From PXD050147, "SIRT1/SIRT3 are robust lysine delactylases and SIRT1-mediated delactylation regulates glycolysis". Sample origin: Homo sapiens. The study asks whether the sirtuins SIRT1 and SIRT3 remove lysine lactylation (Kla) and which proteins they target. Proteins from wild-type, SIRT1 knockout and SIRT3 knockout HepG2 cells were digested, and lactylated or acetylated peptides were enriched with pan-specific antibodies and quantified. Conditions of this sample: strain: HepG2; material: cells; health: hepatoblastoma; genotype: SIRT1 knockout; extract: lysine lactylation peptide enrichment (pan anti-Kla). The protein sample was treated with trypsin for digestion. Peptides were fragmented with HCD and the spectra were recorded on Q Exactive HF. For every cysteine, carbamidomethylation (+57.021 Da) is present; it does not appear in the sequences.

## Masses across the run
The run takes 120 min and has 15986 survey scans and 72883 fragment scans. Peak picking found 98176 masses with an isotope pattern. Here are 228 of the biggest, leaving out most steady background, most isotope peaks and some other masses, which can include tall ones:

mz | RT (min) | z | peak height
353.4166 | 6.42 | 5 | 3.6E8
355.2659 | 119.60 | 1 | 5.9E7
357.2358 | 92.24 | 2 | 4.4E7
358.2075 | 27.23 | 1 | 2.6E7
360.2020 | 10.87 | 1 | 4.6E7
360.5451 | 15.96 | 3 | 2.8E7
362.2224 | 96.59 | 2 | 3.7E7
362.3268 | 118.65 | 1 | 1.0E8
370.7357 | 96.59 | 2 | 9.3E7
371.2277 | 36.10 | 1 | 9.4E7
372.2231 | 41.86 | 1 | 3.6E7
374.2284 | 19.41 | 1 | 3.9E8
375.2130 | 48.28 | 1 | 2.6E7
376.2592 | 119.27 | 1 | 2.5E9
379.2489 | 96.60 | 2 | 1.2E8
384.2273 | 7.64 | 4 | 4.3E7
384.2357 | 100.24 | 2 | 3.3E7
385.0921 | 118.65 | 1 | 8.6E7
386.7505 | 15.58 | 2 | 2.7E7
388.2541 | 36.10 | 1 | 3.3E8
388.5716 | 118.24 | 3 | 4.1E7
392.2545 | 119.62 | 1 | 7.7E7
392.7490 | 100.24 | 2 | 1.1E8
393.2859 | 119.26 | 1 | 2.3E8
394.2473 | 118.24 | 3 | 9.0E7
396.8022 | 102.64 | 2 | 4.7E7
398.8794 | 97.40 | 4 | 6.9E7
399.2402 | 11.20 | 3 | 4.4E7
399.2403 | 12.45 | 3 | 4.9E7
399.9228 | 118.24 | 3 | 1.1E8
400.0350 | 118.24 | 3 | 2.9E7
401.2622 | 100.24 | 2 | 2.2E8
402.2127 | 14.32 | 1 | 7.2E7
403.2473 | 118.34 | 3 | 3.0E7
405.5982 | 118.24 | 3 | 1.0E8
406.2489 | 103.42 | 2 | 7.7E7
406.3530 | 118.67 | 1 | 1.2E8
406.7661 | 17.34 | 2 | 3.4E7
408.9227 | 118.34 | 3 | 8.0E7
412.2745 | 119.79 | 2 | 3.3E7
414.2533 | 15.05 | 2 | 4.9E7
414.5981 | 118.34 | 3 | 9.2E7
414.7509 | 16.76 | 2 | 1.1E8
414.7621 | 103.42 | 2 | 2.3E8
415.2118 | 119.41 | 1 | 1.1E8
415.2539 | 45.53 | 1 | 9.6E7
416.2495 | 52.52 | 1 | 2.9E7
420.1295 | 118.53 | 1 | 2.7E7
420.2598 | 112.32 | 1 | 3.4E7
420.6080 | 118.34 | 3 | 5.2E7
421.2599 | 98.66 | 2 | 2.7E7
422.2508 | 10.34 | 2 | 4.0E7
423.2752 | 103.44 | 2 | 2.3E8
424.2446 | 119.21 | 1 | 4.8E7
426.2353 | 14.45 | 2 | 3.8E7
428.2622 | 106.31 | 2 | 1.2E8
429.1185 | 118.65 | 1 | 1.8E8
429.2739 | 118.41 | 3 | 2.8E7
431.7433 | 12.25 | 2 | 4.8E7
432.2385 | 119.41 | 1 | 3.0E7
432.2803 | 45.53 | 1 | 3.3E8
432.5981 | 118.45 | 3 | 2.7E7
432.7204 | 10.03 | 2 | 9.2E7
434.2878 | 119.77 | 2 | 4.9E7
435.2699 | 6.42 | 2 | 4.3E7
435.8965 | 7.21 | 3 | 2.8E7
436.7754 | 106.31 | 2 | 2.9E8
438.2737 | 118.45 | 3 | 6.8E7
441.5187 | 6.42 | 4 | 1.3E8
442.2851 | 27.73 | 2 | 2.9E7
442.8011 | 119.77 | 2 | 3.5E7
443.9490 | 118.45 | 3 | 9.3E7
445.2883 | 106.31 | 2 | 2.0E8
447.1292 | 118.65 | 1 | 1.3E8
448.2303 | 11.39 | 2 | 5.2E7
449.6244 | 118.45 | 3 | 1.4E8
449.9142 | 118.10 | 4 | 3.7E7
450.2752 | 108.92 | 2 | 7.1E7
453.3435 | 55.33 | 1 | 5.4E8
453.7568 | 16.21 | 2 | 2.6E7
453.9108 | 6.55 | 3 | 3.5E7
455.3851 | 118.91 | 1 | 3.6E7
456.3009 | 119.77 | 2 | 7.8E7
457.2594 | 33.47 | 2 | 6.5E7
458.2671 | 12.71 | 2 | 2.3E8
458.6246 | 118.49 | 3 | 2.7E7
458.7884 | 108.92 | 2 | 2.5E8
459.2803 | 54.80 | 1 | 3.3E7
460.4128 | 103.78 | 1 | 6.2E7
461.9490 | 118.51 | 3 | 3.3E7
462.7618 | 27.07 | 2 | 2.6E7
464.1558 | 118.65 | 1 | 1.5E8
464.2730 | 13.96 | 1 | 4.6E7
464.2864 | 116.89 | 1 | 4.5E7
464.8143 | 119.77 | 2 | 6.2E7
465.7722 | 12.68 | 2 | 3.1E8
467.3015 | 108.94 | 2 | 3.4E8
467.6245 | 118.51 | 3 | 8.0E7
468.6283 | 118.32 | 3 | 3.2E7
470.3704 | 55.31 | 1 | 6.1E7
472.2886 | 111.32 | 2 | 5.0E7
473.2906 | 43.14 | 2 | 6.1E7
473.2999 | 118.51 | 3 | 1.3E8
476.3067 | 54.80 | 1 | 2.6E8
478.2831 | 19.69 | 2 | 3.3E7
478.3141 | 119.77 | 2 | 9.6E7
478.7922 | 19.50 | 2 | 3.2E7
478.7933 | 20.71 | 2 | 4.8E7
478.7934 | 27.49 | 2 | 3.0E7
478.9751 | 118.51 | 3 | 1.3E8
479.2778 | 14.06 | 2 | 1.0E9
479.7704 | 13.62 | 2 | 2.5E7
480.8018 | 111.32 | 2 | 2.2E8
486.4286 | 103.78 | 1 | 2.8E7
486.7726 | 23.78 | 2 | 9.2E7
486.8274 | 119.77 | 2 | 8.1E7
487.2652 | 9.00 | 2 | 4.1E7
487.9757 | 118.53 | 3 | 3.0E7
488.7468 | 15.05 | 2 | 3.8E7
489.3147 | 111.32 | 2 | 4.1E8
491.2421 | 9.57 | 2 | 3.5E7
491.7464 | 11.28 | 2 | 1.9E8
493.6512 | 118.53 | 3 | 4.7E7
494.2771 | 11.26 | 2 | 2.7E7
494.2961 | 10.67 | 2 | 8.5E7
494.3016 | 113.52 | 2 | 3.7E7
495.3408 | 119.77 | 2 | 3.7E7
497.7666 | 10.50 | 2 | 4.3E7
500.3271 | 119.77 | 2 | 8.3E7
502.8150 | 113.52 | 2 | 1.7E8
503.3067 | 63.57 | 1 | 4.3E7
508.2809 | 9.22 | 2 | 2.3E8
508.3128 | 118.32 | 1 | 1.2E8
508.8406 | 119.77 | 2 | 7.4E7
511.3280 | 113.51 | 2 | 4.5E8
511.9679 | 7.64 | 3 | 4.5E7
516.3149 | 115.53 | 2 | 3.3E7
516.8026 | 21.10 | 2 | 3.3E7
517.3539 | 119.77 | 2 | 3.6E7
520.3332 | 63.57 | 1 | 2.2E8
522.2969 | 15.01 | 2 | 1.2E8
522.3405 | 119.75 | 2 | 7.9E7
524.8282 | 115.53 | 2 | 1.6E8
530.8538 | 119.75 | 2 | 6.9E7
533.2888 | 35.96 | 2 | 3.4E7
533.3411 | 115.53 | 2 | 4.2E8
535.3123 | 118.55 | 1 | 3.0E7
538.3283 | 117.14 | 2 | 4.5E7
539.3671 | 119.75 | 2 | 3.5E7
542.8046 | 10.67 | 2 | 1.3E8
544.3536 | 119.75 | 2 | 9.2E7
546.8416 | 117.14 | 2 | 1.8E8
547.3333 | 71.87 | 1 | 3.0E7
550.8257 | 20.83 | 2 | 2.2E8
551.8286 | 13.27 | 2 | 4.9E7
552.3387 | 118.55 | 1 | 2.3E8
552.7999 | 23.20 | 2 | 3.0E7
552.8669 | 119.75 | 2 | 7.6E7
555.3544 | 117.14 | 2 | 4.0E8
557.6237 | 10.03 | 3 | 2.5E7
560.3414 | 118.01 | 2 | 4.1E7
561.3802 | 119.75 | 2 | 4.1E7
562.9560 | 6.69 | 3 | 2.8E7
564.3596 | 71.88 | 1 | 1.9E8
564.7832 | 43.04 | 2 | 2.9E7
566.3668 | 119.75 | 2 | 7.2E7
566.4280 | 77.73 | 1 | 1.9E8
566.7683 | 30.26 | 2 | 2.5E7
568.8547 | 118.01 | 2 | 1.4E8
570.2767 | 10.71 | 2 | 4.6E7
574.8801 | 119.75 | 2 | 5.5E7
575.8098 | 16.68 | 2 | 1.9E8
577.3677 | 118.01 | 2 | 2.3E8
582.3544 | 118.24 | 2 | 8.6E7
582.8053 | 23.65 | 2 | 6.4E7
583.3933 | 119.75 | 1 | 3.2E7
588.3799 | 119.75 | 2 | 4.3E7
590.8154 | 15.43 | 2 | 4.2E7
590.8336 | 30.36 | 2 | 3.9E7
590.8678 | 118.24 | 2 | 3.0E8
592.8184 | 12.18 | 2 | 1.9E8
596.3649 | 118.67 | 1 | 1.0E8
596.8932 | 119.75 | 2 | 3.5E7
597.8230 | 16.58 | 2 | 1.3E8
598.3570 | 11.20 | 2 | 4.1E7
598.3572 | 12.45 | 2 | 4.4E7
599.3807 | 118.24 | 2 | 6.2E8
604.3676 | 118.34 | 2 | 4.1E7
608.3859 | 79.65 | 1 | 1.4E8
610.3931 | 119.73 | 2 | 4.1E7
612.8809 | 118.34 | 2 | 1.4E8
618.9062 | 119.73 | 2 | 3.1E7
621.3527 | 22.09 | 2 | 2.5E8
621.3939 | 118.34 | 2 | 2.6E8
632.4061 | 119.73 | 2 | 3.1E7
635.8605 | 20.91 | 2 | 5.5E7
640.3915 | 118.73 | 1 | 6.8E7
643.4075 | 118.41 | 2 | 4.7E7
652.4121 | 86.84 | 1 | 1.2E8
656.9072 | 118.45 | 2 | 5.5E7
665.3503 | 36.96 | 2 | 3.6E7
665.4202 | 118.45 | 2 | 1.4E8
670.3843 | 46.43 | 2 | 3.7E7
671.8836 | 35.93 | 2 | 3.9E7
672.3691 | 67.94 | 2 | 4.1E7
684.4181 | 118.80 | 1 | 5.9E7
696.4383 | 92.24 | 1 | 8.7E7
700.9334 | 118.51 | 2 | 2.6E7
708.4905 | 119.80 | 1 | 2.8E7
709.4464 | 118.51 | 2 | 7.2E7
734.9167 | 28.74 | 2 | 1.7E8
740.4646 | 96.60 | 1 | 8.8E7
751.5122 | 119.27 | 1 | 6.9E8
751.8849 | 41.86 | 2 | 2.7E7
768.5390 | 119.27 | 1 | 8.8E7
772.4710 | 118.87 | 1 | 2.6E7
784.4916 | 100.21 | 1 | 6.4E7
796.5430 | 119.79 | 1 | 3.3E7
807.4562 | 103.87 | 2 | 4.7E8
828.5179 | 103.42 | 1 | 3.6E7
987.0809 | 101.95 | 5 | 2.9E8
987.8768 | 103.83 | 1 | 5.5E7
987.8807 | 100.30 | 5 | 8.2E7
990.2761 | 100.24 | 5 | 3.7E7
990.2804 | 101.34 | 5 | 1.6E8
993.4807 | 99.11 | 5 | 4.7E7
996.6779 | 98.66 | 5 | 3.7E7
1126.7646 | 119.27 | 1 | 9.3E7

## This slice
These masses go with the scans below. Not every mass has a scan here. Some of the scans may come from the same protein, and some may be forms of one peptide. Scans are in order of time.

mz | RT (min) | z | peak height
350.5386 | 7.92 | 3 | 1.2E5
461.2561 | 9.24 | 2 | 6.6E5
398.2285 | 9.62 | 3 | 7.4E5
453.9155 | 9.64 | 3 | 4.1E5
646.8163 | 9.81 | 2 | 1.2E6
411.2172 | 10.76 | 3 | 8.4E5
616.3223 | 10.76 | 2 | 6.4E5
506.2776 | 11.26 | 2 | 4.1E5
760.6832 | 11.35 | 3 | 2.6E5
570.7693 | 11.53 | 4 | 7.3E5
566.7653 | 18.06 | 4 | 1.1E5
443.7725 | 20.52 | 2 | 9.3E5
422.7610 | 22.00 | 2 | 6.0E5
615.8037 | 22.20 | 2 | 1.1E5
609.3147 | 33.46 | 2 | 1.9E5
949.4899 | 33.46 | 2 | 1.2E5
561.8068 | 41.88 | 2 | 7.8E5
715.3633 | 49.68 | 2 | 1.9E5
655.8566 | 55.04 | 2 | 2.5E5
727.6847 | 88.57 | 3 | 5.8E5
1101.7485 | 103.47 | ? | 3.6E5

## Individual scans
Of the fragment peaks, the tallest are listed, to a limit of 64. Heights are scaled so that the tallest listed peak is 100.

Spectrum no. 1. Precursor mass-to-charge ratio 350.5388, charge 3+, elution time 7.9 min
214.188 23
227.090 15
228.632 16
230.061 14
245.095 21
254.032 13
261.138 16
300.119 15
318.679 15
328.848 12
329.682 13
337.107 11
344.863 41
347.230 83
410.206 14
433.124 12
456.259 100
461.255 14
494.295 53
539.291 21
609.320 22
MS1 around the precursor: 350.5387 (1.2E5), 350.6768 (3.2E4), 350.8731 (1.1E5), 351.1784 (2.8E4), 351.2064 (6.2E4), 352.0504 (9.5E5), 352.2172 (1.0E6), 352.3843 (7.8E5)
Peptide call: KKPSDFK(lac)K (45%) or KKPSDFKK(lac) (45%)
Annotated peaks for the leading candidate:
300.12 → internal PSD
344.86 → parent-NH3+++
347.23 → y2
461.26 → y7++
494.30 → y3
539.29 → b5-NH3
609.32 → y4

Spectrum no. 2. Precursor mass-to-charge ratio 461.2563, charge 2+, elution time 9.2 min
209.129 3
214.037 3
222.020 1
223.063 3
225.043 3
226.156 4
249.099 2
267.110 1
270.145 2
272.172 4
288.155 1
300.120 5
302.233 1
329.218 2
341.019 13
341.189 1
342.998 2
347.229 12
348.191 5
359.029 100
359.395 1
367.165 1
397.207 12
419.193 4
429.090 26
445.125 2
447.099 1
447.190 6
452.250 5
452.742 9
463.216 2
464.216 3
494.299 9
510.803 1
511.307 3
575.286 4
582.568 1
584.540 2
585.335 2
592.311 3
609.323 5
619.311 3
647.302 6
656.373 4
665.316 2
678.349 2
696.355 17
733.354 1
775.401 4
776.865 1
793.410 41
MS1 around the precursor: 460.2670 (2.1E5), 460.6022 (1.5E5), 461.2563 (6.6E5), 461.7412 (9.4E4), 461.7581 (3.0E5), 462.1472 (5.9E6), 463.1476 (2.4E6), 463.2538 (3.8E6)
Peptide call: KPSDFK(lac)K (70%) or KPSDFKK(lac) (5%)
Annotated peaks for the leading candidate:
209.13 → b2-NH3
226.16 → b2
300.12 → internal PSD
329.22 → y2-H2O
347.23 → y2
397.21 → y6++
447.19 → internal PSDF
452.25 → parent-H2O++
452.74 → parent-NH3++
463.22 → internal DFK(lac)
494.30 → y3
575.29 → b5
609.32 → y4
647.30 → internal PSDFK(lac)
678.35 → y5-H2O
696.36 → y5
775.40 → b6
793.41 → y6

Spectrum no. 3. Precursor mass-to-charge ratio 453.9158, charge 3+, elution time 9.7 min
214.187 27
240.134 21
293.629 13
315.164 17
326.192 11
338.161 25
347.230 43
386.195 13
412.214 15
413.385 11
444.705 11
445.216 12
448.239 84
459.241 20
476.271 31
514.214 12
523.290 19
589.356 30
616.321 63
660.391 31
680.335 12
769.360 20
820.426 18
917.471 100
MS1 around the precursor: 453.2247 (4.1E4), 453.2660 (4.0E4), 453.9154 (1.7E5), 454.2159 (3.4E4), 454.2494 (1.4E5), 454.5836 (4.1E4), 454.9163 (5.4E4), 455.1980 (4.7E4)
Peptide call: KGEKPCALEK(lac)K (55%) or KGEKPCALEKK(lac) (20%)
Annotated peaks for the leading candidate:
315.16 → b3
347.23 → y2
386.20 → b7++
448.24 → parent-NH3+++
459.24 → y7++
476.27 → y3
523.29 → y8++
589.36 → y4
616.32 → y10++
660.39 → y5
820.43 → y6
917.47 → y7

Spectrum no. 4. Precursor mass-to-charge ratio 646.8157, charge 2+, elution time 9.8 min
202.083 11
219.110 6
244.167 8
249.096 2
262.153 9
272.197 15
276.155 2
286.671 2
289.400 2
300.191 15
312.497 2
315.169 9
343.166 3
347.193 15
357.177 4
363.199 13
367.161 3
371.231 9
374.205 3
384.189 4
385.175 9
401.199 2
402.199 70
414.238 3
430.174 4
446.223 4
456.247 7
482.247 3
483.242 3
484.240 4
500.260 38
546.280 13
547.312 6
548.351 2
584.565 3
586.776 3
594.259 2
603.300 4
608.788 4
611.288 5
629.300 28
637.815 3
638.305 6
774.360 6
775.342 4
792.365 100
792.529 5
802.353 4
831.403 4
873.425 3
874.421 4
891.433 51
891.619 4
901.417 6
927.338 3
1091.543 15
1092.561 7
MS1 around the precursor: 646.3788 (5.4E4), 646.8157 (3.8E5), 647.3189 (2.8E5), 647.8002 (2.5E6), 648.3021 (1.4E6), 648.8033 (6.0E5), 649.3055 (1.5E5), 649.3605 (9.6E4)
Peptide call: SNK(lac)VYEHTSR (75%)
Annotated peaks:
202.08 → b2
262.15 → y2
272.20 → internal K(lac)V-CO
300.19 → internal K(lac)V
315.17 → internal NK(lac)
363.20 → y3
374.21 → a3
384.19 → b3-H2O
385.18 → b3-NH3
402.20 → b3
414.24 → internal NK(lac)V
430.17 → internal YEH
446.22 → y7++
482.25 → y4-H2O
484.24 → b4-NH3
500.26 → y4
546.28 → y8++
603.30 → y9++
611.29 → y5-H2O
629.30 → y5
637.82 → parent-H2O++
638.31 → parent-NH3++
774.36 → y6-H2O
775.34 → y6-NH3
792.37 → y6
873.43 → y7-H2O
891.43 → y7
1091.54 → y8

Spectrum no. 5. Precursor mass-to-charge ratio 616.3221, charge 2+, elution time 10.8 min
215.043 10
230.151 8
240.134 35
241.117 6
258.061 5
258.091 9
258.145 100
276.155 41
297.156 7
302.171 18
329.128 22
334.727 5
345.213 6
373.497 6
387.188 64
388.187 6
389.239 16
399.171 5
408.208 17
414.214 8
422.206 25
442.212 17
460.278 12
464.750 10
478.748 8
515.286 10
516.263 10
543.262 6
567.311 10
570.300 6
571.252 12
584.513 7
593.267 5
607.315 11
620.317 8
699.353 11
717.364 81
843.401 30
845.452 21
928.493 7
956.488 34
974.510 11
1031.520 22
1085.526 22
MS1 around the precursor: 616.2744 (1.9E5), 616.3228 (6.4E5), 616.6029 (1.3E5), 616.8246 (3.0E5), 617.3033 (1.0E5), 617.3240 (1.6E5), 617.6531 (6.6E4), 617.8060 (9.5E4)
Peptide call: K(lac)GEKPCALEK (75%)
Annotated peaks:
230.15 → a2
240.13 → b2-H2O
241.12 → b2-NH3
258.09 → internal PC
258.15 → b2
276.16 → y2
329.13 → internal PCA
387.19 → b3
389.24 → y3
422.21 → b7++
442.21 → internal PCAL
460.28 → y4
478.75 → b8++
515.29 → b4
516.26 → y9++
543.26 → b9++
571.25 → internal PCALE
607.32 → parent-H2O++
620.32 → y5
699.35 → y6-H2O
717.36 → y6
843.40 → b7
845.45 → y7
928.49 → a8
956.49 → b8
974.51 → y8
1031.52 → y9
1085.53 → b9

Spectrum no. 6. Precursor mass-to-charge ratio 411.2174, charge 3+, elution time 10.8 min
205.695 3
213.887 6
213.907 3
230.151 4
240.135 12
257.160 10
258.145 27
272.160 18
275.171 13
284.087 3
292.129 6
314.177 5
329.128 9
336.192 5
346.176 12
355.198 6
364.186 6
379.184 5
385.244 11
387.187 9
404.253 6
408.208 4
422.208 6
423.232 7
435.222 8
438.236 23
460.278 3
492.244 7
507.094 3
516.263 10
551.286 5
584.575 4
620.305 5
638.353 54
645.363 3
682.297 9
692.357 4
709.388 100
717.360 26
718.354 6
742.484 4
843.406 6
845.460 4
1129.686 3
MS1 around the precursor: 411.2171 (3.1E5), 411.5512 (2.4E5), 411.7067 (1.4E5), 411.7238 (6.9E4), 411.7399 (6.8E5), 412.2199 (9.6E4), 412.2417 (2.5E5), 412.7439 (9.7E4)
Peptide call: K(lac)GEKPCALEK (75%)
Annotated peaks:
230.15 → a2
240.14 → b2-H2O
258.15 → b2
329.13 → internal PCA
355.20 → internal EKP
387.19 → b3
422.21 → b7++
423.23 → y7++
460.28 → y4
516.26 → y9++
620.31 → y5
717.36 → y6
843.41 → b7
845.46 → y7

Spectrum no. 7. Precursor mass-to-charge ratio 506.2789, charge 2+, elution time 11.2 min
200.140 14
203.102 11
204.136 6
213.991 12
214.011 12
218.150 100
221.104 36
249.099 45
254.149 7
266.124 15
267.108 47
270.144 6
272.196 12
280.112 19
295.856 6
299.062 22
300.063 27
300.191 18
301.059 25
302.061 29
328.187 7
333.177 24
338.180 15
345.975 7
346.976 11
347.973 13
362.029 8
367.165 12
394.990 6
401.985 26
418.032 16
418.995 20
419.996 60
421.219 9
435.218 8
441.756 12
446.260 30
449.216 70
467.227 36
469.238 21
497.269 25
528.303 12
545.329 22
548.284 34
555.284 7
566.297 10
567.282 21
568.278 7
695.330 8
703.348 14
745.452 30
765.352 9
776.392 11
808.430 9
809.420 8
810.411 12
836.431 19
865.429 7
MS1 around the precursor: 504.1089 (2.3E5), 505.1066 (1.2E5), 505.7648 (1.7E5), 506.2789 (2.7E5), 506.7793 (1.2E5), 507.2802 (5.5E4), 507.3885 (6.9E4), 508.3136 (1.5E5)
Peptide call: EHK(lac)VIDAK (75%)
Annotated peaks:
200.14 → y2-H2O
218.15 → y2
249.10 → b2-H2O
267.11 → b2
272.20 → internal K(lac)V-CO
300.19 → internal K(lac)V
328.19 → internal VID
333.18 → y3
338.18 → internal HK(lac)
441.76 → y7++
446.26 → y4
449.22 → b3-H2O
467.23 → b3
497.27 → parent-H2O++
528.30 → y5-NH3
545.33 → y5
548.28 → b4-H2O
566.30 → b4
745.45 → y6
776.39 → b6-H2O

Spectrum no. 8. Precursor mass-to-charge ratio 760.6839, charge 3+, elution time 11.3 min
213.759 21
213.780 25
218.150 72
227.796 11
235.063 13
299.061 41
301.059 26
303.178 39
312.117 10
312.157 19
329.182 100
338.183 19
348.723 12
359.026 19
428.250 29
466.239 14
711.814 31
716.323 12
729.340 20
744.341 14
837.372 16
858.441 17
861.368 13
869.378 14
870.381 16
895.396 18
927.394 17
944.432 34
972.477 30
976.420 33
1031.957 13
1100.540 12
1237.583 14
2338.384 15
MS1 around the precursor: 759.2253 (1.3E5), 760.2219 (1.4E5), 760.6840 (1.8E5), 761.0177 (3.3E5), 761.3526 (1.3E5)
Peptide call: K(lac)QVDSEHM(ox)HQNVPTEEQR (40%)
Annotated peaks:
303.18 → y2
312.16 → b2-NH3
329.18 → b2
428.25 → b3
711.81 → b11++
858.44 → y7
869.38 → y14++
944.43 → y16-CH4SO++
972.48 → y8
976.42 → y16++
1031.96 → y17-NH3++
1100.54 → y9
1237.58 → y10

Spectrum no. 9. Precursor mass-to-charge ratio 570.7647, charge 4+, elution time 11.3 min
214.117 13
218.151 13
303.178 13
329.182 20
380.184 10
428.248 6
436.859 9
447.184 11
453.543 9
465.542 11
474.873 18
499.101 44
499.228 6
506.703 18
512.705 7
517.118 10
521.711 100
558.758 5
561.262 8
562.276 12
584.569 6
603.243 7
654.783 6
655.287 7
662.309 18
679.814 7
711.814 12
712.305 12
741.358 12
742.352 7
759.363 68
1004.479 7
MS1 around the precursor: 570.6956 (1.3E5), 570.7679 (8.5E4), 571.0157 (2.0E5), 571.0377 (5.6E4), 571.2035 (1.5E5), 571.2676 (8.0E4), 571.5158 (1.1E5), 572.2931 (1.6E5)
Peptide call: K(lac)QVDSEHM(ox)HQNVPTEEQR (40%)
Annotated peaks:
303.18 → y2
329.18 → b2
380.18 → b6++
428.25 → b3
436.86 → b10+++
474.87 → b11+++
561.26 → y4
654.78 → b10++
655.29 → b10++ M+1
662.31 → y5
711.81 → b11++
741.36 → y6-H2O
759.36 → b6

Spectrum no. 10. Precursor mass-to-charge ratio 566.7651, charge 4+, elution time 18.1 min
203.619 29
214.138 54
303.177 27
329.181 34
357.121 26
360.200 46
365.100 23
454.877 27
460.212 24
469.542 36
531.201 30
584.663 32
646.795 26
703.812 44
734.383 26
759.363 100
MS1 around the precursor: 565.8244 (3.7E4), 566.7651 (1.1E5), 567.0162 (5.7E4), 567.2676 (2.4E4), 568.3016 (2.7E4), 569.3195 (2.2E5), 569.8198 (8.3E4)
Peptide call: K(lac)QVDSEHMHQNVPTEEQR (40%)
Annotated peaks:
303.18 → y2
329.18 → b2
469.54 → b11+++
646.80 → b10++
703.81 → b11++
759.36 → b6

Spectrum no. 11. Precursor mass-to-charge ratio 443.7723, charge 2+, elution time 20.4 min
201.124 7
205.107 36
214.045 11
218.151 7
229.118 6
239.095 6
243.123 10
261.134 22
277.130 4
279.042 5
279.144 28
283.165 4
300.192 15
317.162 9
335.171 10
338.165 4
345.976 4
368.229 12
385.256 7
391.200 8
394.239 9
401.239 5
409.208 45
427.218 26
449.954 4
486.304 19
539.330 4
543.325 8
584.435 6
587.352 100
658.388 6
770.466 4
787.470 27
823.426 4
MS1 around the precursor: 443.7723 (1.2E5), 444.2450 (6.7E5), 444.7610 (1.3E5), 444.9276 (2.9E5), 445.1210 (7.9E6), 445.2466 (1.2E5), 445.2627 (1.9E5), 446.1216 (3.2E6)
Peptide call: VK(lac)TTPLR (75%)
Annotated peaks:
283.17 → b2-NH3
300.19 → b2
368.23 → y3-NH3
385.26 → y3
394.24 → y6++
401.24 → b3
486.30 → y4
587.35 → y5
787.47 → y6

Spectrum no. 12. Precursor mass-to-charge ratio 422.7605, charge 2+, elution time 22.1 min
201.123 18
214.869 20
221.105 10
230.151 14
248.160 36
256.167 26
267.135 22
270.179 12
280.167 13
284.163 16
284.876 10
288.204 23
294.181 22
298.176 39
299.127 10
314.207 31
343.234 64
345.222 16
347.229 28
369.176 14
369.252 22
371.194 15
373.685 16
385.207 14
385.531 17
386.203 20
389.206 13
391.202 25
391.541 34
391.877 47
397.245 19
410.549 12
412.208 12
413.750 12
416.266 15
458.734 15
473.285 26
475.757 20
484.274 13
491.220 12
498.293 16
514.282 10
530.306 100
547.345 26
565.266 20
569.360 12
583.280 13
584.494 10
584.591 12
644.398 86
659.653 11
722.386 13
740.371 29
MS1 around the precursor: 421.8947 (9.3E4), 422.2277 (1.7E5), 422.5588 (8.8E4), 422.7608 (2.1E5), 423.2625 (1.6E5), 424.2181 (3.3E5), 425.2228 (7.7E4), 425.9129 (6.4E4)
Peptide call: K(lac)PSIVTK (75%)
Annotated peaks:
230.15 → y2-H2O
248.16 → y2
270.18 → a2
280.17 → b2-H2O
298.18 → b2
314.21 → internal IVT
347.23 → y3
385.21 → b3
397.25 → internal PSIV
498.29 → b4
547.35 → y5
644.40 → y6

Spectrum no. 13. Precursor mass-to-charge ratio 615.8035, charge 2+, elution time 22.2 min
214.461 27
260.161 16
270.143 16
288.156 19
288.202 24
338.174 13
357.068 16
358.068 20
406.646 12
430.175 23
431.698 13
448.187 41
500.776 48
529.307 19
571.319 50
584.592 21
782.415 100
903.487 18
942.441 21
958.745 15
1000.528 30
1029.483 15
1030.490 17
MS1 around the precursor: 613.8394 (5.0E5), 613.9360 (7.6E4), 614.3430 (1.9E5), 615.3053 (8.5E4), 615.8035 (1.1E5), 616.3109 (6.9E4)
Peptide call: K(lac)SCPNPGEIR with an M+1 precursor (90%)
Annotated peaks:
260.16 → a2
270.14 → b2-H2O
288.16 → b2
288.20 → y2
430.18 → b3-H2O
448.19 → b3
571.32 → y5
782.42 → y7
942.44 → y8
1029.48 → y9
1030.49 → y9 M+1

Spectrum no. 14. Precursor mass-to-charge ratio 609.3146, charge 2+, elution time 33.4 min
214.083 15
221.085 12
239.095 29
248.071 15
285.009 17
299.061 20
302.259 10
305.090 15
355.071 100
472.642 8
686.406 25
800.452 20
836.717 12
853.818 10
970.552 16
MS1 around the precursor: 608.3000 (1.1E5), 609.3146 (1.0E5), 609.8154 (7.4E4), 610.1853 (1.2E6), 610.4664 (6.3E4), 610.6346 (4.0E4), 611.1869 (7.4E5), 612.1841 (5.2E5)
Peptide call: SCGLNPK(lac)LEK (35%)
Annotated peaks:
248.07 → b2
305.09 → b3
686.41 → y5
800.45 → y6
970.55 → y8

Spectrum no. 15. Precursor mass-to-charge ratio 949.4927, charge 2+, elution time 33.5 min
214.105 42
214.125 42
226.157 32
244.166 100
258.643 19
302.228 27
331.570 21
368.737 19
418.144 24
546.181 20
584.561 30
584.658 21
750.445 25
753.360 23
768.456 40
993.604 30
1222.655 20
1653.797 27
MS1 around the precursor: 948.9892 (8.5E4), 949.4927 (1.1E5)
Peptide call: NSSDSAIDNPKPNK(lac)LPK with an M+1 precursor (40%)
Annotated peaks:
244.17 → y2
750.45 → internal PKPNK(lac)L
768.46 → y6
993.60 → y8
1653.80 → b15

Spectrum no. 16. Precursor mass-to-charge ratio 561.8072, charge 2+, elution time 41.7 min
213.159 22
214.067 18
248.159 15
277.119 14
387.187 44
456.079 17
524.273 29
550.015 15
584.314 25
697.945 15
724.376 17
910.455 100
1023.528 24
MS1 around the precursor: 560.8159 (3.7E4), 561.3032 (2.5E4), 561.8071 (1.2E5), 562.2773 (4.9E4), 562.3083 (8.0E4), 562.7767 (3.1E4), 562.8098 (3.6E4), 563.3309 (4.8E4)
Peptide call: VIDAK(lac)FETK (75%)
Annotated peaks:
213.16 → b2
248.16 → y2
277.12 → internal FE
387.19 → internal DAK(lac)
524.27 → y4
724.38 → y5
910.46 → y7
1023.53 → y8

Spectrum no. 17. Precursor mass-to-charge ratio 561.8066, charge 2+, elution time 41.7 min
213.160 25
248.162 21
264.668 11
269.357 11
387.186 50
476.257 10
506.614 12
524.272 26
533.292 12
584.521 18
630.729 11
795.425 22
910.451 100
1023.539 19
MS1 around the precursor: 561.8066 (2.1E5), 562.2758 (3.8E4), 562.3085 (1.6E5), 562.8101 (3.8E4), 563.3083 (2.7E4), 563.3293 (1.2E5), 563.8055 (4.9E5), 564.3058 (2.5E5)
Peptide call: VIDAK(lac)FETK (75%)
Annotated peaks:
213.16 → b2
248.16 → y2
387.19 → internal DAK(lac)
524.27 → y4
795.43 → y6
910.45 → y7
1023.54 → y8

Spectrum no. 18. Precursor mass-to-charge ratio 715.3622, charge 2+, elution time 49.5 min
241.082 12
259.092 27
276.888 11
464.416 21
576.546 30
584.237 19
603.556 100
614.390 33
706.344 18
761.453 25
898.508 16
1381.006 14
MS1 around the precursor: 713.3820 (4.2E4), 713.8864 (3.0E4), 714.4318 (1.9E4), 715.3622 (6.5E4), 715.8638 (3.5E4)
Peptide call: EEICHFPK(lac)GIK (35%)
Annotated peaks:
241.08 → b2-H2O
259.09 → b2
614.39 → y5
706.34 → parent-H2O++
761.45 → y6
898.51 → y7

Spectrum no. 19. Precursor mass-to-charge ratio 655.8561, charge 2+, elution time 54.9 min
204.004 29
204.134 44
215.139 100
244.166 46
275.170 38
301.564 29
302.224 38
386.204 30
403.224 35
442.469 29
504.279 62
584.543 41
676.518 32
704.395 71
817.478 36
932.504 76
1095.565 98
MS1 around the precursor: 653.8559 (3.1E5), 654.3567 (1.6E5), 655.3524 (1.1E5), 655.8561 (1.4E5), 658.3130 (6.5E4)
Peptide call: TLYDLK(lac)TQAGK with an M+1 precursor (90%)
Annotated peaks:
204.13 → y2
215.14 → b2
275.17 → y3
386.20 → y4-NH3
403.22 → y4
504.28 → y5
704.40 → y6
817.48 → y7
932.50 → y8
1095.57 → y9

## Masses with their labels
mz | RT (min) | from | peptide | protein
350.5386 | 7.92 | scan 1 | KKPSDFK(lac)K (site uncertain) | ATRX
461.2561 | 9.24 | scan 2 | KPSDFK(lac)K (uncertain) | ATRX, if the peptide is right
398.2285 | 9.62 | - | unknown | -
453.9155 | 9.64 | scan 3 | KGEKPCALEK(lac)K (uncertain) | ATRX, if the peptide is right
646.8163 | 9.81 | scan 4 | SNK(lac)VYEHTSR (uncertain) | ATRX, if the peptide is right
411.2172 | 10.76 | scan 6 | K(lac)GEKPCALEK (uncertain) | ATRX, if the peptide is right
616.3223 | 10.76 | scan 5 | K(lac)GEKPCALEK (uncertain) | ATRX, if the peptide is right
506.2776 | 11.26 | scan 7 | EHK(lac)VIDAK (uncertain) | ATRX, if the peptide is right
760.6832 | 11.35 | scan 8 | K(lac)QVDSEHM(ox)HQNVPTEEQR (only a guess) | ATRX, if the peptide is right
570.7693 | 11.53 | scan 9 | K(lac)QVDSEHM(ox)HQNVPTEEQR (only a guess) | ATRX, if the peptide is right
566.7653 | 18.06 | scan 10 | K(lac)QVDSEHMHQNVPTEEQR (only a guess) | ATRX, if the peptide is right
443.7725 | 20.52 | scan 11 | VK(lac)TTPLR (uncertain) | ATRX, if the peptide is right
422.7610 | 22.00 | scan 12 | K(lac)PSIVTK (uncertain) | ATRX, if the peptide is right
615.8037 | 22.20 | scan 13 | K(lac)SCPNPGEIR with an M+1 precursor | CD55
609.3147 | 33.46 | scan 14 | SCGLNPK(lac)LEK (only a guess) | ATRX, if the peptide is right
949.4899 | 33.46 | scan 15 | NSSDSAIDNPKPNK(lac)LPK with an M+1 precursor (only a guess) | ATRX, if the peptide is right
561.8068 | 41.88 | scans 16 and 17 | VIDAK(lac)FETK (uncertain) | ATRX, if the peptide is right
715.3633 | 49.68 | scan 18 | EEICHFPK(lac)GIK (only a guess) | ATRX, if the peptide is right
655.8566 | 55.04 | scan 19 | TLYDLK(lac)TQAGK with an M+1 precursor | ATRX
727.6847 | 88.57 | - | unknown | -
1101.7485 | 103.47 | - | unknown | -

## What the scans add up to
- Scans 1 and 19: 2 peptides of Transcriptional regulator ATRX (ATRX, P46100). These scans cover residues 763-773 and 993-1000 of its 2492 residues. Scans 2, 3, 4, 5, 6, 7, 8, 9, 10, 11, 12, 14, 15, 16, 17 and 18 may belong here too.